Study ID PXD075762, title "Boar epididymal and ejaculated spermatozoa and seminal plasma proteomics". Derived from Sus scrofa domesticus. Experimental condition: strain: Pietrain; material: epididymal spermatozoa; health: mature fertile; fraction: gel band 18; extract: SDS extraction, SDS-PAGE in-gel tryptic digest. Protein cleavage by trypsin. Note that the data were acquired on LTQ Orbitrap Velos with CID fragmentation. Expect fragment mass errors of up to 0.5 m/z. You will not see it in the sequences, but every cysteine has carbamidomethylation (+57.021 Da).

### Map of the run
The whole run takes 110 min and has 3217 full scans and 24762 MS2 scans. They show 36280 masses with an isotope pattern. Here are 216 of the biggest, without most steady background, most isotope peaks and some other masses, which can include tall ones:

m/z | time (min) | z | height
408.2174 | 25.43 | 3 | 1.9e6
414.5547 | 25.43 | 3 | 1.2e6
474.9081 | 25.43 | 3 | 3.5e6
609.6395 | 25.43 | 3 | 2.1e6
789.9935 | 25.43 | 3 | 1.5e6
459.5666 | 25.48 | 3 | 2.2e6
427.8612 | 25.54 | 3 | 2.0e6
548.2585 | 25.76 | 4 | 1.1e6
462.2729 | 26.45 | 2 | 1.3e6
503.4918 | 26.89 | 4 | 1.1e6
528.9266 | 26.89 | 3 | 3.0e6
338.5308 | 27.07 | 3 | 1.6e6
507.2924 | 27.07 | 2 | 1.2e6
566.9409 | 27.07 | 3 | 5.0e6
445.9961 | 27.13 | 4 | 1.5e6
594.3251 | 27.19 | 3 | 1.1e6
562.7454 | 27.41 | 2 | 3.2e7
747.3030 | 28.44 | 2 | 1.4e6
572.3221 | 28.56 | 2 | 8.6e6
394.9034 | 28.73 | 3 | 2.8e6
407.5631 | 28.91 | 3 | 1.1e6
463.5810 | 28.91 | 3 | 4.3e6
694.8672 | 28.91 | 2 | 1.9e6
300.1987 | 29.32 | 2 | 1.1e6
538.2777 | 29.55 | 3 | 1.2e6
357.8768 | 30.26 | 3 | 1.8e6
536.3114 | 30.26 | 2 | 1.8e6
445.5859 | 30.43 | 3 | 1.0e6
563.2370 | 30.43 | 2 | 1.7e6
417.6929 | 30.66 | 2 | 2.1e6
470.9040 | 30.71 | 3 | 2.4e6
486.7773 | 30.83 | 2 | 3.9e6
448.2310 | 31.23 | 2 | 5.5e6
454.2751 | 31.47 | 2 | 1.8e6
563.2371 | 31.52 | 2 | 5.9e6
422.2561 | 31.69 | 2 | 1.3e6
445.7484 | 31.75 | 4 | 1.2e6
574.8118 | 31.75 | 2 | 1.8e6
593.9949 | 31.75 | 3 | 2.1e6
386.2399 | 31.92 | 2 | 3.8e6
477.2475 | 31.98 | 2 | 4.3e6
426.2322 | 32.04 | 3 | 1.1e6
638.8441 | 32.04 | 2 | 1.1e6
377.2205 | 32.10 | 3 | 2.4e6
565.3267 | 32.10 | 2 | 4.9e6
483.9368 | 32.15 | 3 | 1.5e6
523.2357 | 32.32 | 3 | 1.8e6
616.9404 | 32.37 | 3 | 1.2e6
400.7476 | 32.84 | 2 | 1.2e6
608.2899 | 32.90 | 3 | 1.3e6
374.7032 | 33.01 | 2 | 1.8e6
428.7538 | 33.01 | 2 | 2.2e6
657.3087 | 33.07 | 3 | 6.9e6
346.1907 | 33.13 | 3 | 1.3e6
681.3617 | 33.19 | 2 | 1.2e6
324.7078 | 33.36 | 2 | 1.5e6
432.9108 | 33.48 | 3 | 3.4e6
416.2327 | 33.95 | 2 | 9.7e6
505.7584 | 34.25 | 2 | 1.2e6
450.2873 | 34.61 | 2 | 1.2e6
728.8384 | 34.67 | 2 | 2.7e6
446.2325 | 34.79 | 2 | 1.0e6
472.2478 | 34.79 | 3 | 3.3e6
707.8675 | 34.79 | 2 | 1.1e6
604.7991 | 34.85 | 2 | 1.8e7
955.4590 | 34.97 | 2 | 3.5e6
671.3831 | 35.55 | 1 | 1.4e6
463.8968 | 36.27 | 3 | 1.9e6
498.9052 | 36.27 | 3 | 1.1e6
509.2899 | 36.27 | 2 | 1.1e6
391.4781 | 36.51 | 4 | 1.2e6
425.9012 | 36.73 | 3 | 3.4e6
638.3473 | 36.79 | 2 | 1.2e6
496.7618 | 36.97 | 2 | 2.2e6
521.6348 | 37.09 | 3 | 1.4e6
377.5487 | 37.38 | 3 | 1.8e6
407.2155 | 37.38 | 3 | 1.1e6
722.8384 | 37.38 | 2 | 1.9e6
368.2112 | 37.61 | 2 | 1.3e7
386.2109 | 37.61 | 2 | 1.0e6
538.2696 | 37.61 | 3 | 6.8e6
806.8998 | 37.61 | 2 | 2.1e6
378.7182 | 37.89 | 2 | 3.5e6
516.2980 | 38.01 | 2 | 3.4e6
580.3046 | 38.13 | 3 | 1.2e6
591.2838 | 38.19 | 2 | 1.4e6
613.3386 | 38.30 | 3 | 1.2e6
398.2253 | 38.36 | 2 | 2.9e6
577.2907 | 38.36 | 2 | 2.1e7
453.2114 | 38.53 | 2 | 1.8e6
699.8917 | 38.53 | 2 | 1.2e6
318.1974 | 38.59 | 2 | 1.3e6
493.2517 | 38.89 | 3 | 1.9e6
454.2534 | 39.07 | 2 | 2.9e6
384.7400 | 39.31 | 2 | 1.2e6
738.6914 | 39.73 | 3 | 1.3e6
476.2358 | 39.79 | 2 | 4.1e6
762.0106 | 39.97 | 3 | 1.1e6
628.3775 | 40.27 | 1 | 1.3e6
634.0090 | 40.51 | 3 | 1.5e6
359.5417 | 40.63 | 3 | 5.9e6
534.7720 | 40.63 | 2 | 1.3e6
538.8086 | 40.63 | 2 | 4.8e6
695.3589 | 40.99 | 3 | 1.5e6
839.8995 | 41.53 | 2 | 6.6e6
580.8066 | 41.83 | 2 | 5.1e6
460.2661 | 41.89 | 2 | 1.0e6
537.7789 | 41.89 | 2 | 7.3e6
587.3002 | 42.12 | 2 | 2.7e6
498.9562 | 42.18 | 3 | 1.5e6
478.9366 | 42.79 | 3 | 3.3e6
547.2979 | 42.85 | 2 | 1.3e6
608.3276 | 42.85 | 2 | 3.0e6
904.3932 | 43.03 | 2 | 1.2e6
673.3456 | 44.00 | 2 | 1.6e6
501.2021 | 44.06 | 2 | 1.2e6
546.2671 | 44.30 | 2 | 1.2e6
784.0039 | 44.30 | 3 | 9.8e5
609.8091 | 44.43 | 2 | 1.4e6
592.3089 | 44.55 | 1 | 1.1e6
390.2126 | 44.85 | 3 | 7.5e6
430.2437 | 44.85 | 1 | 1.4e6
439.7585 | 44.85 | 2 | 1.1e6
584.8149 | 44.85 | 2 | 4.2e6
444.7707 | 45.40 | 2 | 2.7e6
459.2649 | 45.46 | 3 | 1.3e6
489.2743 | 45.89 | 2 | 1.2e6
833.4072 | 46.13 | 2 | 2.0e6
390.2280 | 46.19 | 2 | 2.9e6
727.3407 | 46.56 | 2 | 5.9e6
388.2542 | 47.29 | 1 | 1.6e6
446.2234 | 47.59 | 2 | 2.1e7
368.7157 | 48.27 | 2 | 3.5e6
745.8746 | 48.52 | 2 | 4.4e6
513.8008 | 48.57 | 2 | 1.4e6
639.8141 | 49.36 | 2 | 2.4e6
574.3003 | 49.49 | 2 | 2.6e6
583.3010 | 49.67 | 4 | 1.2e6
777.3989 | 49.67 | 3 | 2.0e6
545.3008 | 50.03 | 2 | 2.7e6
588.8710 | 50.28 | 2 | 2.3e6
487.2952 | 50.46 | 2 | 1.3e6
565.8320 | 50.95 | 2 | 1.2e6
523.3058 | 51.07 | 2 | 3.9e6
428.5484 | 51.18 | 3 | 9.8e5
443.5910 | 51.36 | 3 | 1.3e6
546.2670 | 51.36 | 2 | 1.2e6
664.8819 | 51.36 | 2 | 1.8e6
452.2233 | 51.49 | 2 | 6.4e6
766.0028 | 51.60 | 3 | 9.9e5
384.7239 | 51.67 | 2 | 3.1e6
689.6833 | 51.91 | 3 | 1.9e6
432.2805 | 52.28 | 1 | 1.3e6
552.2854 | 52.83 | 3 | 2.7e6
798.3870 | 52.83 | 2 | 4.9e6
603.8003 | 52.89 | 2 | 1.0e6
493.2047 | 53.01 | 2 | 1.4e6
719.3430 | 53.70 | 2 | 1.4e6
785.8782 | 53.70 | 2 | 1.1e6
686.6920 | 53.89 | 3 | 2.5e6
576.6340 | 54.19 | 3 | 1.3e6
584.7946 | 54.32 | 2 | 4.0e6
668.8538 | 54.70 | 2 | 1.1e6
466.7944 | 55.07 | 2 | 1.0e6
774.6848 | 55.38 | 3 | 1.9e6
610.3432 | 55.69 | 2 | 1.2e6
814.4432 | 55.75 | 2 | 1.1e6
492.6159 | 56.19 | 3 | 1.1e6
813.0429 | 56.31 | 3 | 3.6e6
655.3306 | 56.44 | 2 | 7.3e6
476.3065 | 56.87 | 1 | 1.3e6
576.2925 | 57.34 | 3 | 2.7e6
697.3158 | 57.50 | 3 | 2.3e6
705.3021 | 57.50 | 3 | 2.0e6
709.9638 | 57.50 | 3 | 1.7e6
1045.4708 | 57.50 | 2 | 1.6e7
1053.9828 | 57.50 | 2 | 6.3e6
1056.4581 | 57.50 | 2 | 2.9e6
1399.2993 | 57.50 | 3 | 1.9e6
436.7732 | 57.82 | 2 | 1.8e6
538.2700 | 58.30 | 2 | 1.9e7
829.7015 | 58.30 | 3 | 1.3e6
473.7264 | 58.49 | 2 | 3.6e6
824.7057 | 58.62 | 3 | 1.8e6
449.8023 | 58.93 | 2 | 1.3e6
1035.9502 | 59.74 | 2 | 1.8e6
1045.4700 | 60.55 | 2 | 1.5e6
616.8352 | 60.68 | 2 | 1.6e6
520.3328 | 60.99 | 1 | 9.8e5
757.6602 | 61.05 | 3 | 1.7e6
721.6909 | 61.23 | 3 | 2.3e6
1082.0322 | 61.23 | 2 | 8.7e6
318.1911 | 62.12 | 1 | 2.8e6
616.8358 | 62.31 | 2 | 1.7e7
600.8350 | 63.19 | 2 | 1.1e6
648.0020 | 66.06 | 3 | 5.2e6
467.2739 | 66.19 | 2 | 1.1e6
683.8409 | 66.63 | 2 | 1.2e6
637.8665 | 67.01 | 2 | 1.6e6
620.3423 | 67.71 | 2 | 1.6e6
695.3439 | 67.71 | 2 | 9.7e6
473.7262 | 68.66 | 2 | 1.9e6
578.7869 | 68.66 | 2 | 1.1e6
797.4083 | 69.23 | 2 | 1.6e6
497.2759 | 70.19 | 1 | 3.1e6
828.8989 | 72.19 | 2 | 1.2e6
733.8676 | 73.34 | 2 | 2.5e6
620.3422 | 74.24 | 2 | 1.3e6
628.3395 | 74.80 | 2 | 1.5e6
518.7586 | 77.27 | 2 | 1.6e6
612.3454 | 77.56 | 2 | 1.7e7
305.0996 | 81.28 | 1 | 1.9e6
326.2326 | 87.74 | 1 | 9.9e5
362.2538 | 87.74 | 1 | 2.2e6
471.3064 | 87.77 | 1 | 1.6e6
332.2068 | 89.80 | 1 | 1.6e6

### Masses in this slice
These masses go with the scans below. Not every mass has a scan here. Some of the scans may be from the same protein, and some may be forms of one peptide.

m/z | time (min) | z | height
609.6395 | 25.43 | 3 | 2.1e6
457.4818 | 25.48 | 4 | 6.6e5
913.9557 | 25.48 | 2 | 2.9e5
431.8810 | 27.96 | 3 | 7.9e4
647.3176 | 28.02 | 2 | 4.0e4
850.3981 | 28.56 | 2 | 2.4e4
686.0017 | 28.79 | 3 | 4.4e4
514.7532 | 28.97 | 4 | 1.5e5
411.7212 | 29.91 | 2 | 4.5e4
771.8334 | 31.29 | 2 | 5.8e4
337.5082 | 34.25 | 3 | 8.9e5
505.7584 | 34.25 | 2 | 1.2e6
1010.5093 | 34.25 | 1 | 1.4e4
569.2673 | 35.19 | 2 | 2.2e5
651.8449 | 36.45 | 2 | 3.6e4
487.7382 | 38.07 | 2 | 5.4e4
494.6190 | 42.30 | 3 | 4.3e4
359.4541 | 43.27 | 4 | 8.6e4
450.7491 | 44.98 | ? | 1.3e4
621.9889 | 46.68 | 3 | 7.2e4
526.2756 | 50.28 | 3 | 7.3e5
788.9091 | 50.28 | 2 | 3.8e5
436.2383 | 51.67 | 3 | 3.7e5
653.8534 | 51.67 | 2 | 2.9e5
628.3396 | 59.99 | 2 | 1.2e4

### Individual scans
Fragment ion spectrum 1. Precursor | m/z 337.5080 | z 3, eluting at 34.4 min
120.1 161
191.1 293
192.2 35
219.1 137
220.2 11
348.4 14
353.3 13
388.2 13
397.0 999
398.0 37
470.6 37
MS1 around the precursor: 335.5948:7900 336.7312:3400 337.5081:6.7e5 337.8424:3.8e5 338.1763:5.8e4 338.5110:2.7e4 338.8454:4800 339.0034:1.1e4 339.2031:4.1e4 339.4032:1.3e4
Peak identities:
120.1 → imm(F)
191.1 → a2
219.1 → b2
397.0 → y6^2
470.6 → y7^2
Putative peptide: AFPHYFTK - high, 90%
Source protein: Cytochrome b-c1 complex subunit 8 (UQCRQ, A0A8D0SHY6)

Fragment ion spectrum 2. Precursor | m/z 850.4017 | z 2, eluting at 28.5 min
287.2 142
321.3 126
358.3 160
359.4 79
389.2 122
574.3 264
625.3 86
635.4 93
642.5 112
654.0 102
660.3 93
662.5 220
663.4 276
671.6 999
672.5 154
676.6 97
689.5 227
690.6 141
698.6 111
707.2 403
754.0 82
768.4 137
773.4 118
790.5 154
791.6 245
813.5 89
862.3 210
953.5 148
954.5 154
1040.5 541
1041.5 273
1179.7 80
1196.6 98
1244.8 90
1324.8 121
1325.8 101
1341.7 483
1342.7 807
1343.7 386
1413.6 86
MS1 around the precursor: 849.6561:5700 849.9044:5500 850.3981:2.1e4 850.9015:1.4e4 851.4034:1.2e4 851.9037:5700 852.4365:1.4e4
Peak identities: -
Putative peptide: unassigned

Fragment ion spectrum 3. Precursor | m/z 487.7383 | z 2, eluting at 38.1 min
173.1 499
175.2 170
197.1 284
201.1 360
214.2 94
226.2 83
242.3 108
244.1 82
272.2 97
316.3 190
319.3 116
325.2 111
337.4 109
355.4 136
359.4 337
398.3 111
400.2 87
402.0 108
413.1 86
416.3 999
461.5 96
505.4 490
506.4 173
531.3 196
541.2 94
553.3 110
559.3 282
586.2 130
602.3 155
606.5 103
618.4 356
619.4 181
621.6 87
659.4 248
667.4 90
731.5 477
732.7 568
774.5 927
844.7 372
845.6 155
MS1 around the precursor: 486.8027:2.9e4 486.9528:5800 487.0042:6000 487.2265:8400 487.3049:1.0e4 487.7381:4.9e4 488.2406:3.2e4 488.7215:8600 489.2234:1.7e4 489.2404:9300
Peak identities:
173.1 → a2
175.2 → y1
201.1 → b2
272.2 → y2
316.3 → b3
359.4 → y3
398.3 → y4-H2O
416.3 → y4
541.2 → b5-H2O
559.3 → b5
602.3 → y5
659.4 → y6
774.5 → y7
Putative peptide: SLDGWGSPR - very high, 99%
Source protein: Uncharacterized protein (LOC110255463, I3LVS2)

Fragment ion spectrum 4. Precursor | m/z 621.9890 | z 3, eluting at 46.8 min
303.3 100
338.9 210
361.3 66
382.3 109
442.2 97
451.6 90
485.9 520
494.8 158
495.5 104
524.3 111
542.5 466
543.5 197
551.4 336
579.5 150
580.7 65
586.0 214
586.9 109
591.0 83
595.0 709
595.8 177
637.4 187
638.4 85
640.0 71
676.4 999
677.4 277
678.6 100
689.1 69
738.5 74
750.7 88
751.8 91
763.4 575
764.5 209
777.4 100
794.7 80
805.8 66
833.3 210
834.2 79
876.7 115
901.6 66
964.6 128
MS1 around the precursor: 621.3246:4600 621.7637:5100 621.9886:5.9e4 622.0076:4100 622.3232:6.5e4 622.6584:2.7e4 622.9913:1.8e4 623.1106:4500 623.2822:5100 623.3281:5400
Peak identities:
303.3 → y2
338.9 → y5^2
382.3 → y6^2
451.6 → b7^2
485.9 → b8-H2O^2
494.8 → b8^2
524.3 → b4
542.5 → b9-H2O^2
551.4 → b9^2
579.5 → y4
586.0 → b10-H2O^2
595.0 → b10^2
637.4 → b5
638.4 → b5 isotope
676.4 → y5
677.4 → y5 isotope
738.5 → b6
763.4 → y6
764.5 → y6 isotope
876.7 → y7
901.6 → b7
Putative peptide: MRHVITYSLSPFEQR - very high, 99%
Source protein: Cytochrome b-c1 complex subunit 8 (UQCRQ, A0A8D0SHY6)

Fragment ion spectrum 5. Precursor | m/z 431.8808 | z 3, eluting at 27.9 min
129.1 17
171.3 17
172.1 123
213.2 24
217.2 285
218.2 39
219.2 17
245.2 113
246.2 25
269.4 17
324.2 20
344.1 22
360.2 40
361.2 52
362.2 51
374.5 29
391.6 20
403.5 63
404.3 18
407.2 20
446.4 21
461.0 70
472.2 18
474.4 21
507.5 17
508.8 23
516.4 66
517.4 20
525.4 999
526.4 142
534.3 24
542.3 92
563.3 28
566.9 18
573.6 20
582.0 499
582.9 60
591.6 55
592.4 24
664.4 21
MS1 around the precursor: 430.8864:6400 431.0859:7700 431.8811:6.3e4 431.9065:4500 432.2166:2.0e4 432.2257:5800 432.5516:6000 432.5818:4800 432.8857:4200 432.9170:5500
Peak identities:
217.2 → a2
245.2 → b2
403.5 → y7^2
446.4 → y3-NH3
461.0 → y8^2
525.4 → y9^2
582.0 → y10^2
591.6 → y5
Putative peptide: MIEDTLGACKR - very high, 99%
Source protein: Beta-defensin 109-like (A0A4X1TPH8)

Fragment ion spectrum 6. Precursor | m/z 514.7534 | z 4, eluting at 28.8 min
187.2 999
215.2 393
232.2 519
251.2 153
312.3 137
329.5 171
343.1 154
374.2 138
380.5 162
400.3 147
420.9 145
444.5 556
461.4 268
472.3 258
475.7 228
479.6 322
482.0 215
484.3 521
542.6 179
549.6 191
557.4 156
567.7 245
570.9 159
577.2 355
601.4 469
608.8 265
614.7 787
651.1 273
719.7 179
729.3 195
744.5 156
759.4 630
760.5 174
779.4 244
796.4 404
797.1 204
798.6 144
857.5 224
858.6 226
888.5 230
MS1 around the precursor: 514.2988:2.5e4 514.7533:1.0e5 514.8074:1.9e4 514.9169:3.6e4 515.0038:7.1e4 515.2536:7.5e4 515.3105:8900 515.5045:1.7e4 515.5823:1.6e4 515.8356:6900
Peak identities:
187.2 → a2
215.2 → b2
312.3 → y2
329.5 → y8^3
380.5 → y6^2
472.3 → y3
479.6 → b8^2
577.2 → y14^3
601.4 → y4
614.7 → y15^3
651.1 → y11^2
719.7 → b13-H2O^2
759.4 → y6
760.5 → y6 isotope
796.4 → y13^2
888.5 → y7
Putative peptide: TLLHKYSDIPEGTECHR - very high, 99%
Source protein: NADH dehydrogenase [ubiquinone] 1 alpha subcomplex subunit 11 (NDUFA11, A0A8D1UWC0)

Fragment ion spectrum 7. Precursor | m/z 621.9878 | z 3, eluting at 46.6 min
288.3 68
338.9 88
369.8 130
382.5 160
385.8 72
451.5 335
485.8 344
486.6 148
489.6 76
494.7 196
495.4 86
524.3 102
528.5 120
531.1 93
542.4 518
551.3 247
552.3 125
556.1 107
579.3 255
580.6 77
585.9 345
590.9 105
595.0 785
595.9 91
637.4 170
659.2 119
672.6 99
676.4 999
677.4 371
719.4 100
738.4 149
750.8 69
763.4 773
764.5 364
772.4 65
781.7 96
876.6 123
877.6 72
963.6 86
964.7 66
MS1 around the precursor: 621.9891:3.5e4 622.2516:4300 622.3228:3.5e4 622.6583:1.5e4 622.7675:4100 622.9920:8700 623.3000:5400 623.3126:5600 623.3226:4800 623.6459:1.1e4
The same precursor as scan 4 and at about the same time. Recurring here: scan 4's b9^2, b10^2, y4, y5, y5^2, y6, y6^2 and y7.
Peak identities:
288.3 → b2
338.9 → y5^2
369.8 → b6^2
382.5 → y6^2
451.5 → b7^2
485.8 → b8-H2O^2
494.7 → b8^2
524.3 → b4
542.4 → b9-H2O^2
551.3 → b9^2
579.3 → y4
585.9 → b10-H2O^2
595.0 → b10^2
637.4 → b5
676.4 → y5
677.4 → y5 isotope
738.4 → b6
763.4 → y6
764.5 → y6 isotope
772.4 → b13-H2O^2
781.7 → b13^2
876.6 → y7
877.6 → y7 isotope
963.6 → y8
964.7 → y8 isotope
Putative peptide: MRHVITYSLSPFEQR - very high, 99%
Source protein: Cytochrome b-c1 complex subunit 8 (UQCRQ, A0A8D0SHY6)

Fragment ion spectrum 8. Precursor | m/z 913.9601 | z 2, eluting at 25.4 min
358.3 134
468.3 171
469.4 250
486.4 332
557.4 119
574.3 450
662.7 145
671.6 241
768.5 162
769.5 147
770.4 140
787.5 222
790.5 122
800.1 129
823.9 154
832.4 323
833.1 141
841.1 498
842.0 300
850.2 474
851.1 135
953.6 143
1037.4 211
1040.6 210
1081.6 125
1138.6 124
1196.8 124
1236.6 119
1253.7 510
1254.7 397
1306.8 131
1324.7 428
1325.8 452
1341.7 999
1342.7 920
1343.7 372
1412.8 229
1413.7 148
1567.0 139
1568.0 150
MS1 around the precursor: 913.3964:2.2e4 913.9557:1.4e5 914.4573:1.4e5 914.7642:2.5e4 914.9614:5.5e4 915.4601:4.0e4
Peak identities:
468.3 → b5-H2O or y8-H2O^2
469.4 → b5-NH3
486.4 → b5
557.4 → y5-NH3
574.3 → y5
671.6 → y12^2
787.5 → b8
790.5 → y7
841.1 → b16^2 or y16-H2O^2
850.2 → y16^2
953.6 → y8
1040.6 → y9
1138.6 → b11
1236.6 → b12-NH3
1253.7 → b12
1254.7 → b12 isotope
1306.8 → b13-H2O
1324.7 → b13
1341.7 → y12
1342.7 → y12 isotope
1412.8 → y13
1413.7 → y13 isotope
1567.0 → b15
1568.0 → b15 isotope
Putative peptide: KTGQAPGFSYTDANKNK - high, 90%
Source protein: Cytochrome c (CYCS, P62895)

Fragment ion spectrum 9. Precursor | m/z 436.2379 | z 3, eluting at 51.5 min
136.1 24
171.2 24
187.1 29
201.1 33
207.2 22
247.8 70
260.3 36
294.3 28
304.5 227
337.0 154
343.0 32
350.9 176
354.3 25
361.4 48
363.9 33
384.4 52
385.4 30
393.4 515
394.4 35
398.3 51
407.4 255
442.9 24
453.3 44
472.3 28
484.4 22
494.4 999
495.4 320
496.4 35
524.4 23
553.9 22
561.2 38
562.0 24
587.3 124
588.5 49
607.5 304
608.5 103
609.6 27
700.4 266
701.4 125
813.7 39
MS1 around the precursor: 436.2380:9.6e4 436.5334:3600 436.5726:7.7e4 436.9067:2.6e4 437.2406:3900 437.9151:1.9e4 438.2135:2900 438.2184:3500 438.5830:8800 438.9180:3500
Peak identities:
136.1 → imm(Y)
187.1 → b2
247.8 → y4^2
260.3 → y2
294.3 → b5^2
304.5 → y5^2
350.9 → b6^2
398.3 → b7-H2O^2
407.4 → b7^2
442.9 → b8^2
472.3 → b4
494.4 → y4
495.4 → y4 isotope
524.4 → b9^2
587.3 → b5
607.5 → y5
608.5 → y5 isotope
700.4 → b6
701.4 → b6 isotope
Putative peptide: GEREDLIAYLK - very high, 99%
Source protein: Cytochrome c (CYCS, P62895)

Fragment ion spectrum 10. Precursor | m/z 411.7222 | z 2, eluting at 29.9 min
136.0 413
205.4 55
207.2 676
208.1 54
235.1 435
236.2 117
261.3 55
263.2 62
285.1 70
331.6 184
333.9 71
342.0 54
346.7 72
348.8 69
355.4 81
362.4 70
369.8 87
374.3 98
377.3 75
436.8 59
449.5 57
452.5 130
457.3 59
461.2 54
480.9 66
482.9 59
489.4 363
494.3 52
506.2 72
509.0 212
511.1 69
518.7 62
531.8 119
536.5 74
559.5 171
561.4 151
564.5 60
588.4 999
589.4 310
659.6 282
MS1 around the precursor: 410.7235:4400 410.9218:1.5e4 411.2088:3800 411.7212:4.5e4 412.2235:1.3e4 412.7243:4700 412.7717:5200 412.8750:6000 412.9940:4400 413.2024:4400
Peak identities:
207.2 → a2
235.1 → b2
261.3 → y2
374.3 → y3
489.4 → y4
588.4 → y5
589.4 → y5 isotope
659.6 → y6
Putative peptide: YAVDLNK - very high, 99%
Source protein: Sodium/potassium-transporting ATPase subunit alpha (ATP1A4, A0A344X2S4)

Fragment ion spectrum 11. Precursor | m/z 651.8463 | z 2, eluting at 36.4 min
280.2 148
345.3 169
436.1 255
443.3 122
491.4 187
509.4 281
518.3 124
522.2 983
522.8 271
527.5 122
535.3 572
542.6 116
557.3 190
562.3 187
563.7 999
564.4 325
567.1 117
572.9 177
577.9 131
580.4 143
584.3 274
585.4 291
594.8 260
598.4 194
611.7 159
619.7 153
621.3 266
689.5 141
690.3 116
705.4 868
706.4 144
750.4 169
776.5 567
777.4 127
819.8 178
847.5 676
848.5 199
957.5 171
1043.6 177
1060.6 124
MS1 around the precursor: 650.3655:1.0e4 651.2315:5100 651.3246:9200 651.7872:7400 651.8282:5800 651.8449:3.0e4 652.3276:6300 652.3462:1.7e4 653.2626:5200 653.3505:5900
Peak identities:
509.4 → b6-H2O
518.3 → y4-NH3
522.2 → y10^2
535.3 → y4
572.9 → y11^2
580.4 → b7-H2O
598.4 → b7
705.4 → y6
706.4 → y6 isotope
750.4 → b9-H2O
776.5 → y7
777.4 → y7 isotope
847.5 → y8
848.5 → y8 isotope
1043.6 → y10
Putative peptide: GTTPVAAGLVM[Oxidation]NR - very high, 99%
Source protein: Serine hydrolase like 2 (SERHL2, A0A4X1W3U6)

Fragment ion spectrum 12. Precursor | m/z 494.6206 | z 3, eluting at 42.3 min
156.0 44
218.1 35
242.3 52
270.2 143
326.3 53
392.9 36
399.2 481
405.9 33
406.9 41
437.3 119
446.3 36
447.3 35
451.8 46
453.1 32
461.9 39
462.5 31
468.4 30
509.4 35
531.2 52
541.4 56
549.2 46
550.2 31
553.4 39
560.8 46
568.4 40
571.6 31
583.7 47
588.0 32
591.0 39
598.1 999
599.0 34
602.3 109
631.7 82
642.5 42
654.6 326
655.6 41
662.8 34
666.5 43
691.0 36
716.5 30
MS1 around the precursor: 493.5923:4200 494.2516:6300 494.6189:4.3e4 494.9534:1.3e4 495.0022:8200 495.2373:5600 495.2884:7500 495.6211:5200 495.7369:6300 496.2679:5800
Peak identities: -
Putative peptide: unidentified

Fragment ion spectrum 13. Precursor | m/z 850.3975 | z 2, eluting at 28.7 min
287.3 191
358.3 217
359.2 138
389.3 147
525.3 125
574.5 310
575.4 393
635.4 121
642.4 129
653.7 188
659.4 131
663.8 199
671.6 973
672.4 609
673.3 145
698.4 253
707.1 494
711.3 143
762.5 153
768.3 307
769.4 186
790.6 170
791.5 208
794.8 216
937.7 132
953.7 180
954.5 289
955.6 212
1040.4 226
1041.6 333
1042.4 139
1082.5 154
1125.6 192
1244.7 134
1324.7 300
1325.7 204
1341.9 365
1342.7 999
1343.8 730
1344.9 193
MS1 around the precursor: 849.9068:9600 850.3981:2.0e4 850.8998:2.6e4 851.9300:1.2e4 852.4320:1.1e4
Peak identities:
287.3 → b3
358.3 → b4
389.3 → y3
575.4 → y5
642.4 → b7-NH3
659.4 → b7
698.4 → y13-H2O^2
762.5 → y14-H2O^2
791.5 → y7
954.5 → y8
955.6 → y8 isotope
1041.6 → y9
1042.4 → y9 isotope
1125.6 → b11
1342.7 → y12
1343.8 → y12 isotope
Putative peptide: TGQAPGFSYTDAN[Deamidated]KNK - low, 60%; or TGQAPGFSYTDANKN[Deamidated]K - very low, 25%
Source protein: Cytochrome c (CYCS, P62895)

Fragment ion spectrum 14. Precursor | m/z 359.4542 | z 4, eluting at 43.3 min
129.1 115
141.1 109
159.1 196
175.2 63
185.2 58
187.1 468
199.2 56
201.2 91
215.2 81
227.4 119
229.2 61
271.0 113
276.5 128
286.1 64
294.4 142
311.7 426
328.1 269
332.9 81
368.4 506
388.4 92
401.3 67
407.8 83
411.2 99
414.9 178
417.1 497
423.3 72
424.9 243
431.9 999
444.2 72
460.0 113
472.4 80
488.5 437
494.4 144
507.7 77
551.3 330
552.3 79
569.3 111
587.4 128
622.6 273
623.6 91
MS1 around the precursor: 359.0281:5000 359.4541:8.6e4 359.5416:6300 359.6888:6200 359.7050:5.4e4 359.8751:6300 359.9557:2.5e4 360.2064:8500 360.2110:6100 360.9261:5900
Against scan 9, this peptide measures about 128.10 Da heavier. Recurring here: that scan's b2, b4, b5 and b5^2. Moved by the same mass, divided by the ion's charge: that scan's y2 to 388.4 (y3 here), y4 to 622.6 (y5 here), y4^2 to 311.7 (y5^2 here), y5^2 to 368.4 (y6^2 here).
Peak identities:
159.1 → a2
187.1 → b2
276.5 → y4^2
294.4 → b5^2
311.7 → y5^2
368.4 → y6^2
388.4 → y3
417.1 → y10^3
424.9 → y7^2
444.2 → a4
472.4 → b4
551.3 → y4
552.3 → y4 isotope
569.3 → b5-H2O
587.4 → b5
622.6 → y5
623.6 → y5 isotope
Putative peptide: GEREDLIAYLKK - very high, 99%
Source protein: Cytochrome c (CYCS, P62895)

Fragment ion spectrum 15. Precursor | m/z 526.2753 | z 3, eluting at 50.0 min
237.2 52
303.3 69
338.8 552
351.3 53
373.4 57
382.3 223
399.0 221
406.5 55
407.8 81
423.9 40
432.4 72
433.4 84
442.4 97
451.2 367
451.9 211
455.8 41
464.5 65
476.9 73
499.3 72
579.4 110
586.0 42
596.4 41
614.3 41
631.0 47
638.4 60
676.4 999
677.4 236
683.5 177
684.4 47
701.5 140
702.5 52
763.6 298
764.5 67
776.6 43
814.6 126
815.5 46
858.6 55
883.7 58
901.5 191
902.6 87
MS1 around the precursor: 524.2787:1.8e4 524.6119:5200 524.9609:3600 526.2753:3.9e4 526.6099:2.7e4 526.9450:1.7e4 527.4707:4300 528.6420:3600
Compared with scan 7, this peptide measures about 287.14 Da lighter. Shared peaks include that scan's y4, y5, y5^2, y6 and y6^2. Moved by the same mass, divided by the ion's charge: that scan's b4 to 237.2 (b2 here), b8^2 to 351.3 (b6^2 here), b9^2 to 407.8 (b7^2 here).
Peak identities:
237.2 → b2
303.3 → y2
338.8 → y5^2
351.3 → b6^2
382.3 → y6^2
399.0 → b7-H2O^2
407.8 → b7^2
432.4 → y3
433.4 → b4-H2O
442.4 → b8-H2O^2
451.2 → b4 or b8^2
579.4 → y4
596.4 → b5-H2O
676.4 → y5
677.4 → y5 isotope
683.5 → b6-H2O
684.4 → b6-H2O isotope
701.5 → b6
702.5 → b6 isotope
763.6 → y6
764.5 → y6 isotope
814.6 → b7
815.5 → b7 isotope
858.6 → y7-H2O
901.5 → b8
902.6 → b8 isotope
Putative peptide: HVITYSLSPFEQR - very high, 99%
Source protein: Cytochrome b-c1 complex subunit 8 (UQCRQ, A0A8D0SHY6)

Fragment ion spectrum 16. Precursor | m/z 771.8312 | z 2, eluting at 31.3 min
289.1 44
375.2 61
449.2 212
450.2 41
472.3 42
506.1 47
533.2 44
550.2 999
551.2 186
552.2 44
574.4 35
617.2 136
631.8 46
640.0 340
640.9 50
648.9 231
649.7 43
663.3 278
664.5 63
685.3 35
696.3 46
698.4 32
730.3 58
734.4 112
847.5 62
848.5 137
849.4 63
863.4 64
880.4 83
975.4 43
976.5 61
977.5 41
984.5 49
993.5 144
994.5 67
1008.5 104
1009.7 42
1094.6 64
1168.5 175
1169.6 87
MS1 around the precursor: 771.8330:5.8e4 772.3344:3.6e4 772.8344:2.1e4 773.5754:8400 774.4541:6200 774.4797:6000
Peak identities: -
Putative peptide: unknown

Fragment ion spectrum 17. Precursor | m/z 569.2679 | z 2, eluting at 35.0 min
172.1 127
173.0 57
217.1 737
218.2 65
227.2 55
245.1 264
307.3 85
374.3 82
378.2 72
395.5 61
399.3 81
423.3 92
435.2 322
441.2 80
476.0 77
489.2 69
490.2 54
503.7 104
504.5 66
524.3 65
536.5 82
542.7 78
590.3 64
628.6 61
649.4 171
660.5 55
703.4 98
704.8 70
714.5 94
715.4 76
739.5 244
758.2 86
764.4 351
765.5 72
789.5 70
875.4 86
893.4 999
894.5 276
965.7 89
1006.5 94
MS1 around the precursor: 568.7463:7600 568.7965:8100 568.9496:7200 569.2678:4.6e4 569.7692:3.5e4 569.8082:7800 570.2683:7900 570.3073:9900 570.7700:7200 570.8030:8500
Compared with scan 5, this peptide measures about 156.10 Da lighter. Recurring here: scan 5's b2. Shifted by that mass, divided by the ion's charge: that scan's y5 to 435.2 (y4 here), y10^2 to 503.7 (y9^2 here).
Peak identities:
217.1 → a2
227.2 → b2-H2O
245.1 → b2
307.3 → y2
374.3 → b3
378.2 → y3
435.2 → y4
489.2 → b4
503.7 → y9^2
590.3 → b5
649.4 → y6
703.4 → b6
764.4 → y7
765.5 → y7 isotope
875.4 → y8-H2O
893.4 → y8
894.5 → y8 isotope
1006.5 → y9
Putative peptide: MIEDTLGACK - very high, 99%
Source protein: Beta-defensin 109-like (A0A4X1TPH8)

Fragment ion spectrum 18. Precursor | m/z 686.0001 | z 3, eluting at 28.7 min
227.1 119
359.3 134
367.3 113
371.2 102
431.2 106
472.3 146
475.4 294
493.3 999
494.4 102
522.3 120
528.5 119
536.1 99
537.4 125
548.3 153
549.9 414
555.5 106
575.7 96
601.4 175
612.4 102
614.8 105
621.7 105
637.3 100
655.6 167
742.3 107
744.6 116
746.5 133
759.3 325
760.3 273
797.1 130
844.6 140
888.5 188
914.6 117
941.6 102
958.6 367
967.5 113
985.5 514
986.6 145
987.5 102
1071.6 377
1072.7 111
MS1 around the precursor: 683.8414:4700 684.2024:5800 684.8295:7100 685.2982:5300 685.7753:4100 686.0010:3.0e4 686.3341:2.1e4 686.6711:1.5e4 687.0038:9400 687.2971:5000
Same neutral mass as scan 6, in a different charge state and at about the same time. The peaks in common include scan 6's y3, y4, y6, y7 and y15^3.
Peak identities:
472.3 → y3
493.3 → y8^2
549.9 → y9^2
601.4 → y4
614.8 → y15^3
742.3 → y6-NH3
759.3 → y6
888.5 → y7
941.6 → b16^2
958.6 → b8
967.5 → y8-H2O
985.5 → y8
986.6 → y8 isotope
1071.6 → b9
1072.7 → b9 isotope
Putative peptide: TLLHKYSDIPEGTECHR - high, 90%
Source protein: NADH dehydrogenase [ubiquinone] 1 alpha subcomplex subunit 11 (NDUFA11, A0A8D1UWC0)

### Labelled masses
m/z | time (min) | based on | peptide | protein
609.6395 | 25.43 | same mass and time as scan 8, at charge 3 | KTGQAPGFSYTDANKNK | CYCS
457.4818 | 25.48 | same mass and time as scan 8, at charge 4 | KTGQAPGFSYTDANKNK | CYCS
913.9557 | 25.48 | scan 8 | KTGQAPGFSYTDANKNK | CYCS
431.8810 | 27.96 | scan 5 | MIEDTLGACKR | Beta-defensin 109-like (A0A4X1TPH8)
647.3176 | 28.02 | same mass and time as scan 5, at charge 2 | MIEDTLGACKR | Beta-defensin 109-like (A0A4X1TPH8)
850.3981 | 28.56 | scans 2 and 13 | TGQAPGFSYTDAN[Deamidated]KNK (site uncertain) | CYCS
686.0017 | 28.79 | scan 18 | TLLHKYSDIPEGTECHR | NDUFA11
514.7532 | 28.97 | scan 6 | TLLHKYSDIPEGTECHR | NDUFA11
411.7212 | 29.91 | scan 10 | YAVDLNK | ATP1A4
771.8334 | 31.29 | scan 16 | unassigned | -
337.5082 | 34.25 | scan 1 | AFPHYFTK | UQCRQ
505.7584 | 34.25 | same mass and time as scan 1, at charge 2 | AFPHYFTK | UQCRQ
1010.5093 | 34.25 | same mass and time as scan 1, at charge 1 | AFPHYFTK | UQCRQ
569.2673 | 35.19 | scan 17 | MIEDTLGACK | Beta-defensin 109-like (A0A4X1TPH8)
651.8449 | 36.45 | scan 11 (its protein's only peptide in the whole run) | GTTPVAAGLVM[Oxidation]NR | SERHL2 (rests on one peptide)
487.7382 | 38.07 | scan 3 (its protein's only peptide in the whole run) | SLDGWGSPR | Uncharacterized protein (I3LVS2) (rests on one peptide)
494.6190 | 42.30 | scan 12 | unassigned | -
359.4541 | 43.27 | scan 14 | GEREDLIAYLKK | CYCS
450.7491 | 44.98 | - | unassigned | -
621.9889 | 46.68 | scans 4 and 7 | MRHVITYSLSPFEQR | UQCRQ
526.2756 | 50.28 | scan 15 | HVITYSLSPFEQR | UQCRQ
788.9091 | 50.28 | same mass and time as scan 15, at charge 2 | HVITYSLSPFEQR | UQCRQ
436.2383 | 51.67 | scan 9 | GEREDLIAYLK | CYCS
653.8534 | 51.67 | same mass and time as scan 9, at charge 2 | GEREDLIAYLK | CYCS
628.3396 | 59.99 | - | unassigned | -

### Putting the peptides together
- Scans 1, 4, 7 and 15: 3 peptides of Cytochrome b-c1 complex subunit 8 (UQCRQ, A0A8D0SHY6). These scans cover residues 11-33 of its 82 residues.
- Scans 5 and 17: 2 peptides of Beta-defensin 109-like (A0A4X1TPH8). These scans cover residues 92-102 of its 134 residues.
- Scans 8, 9, 13 and 14: 4 peptides of Cytochrome c (CYCS, P62895). These scans cover residues 40-56 and 90-101 of its 105 residues.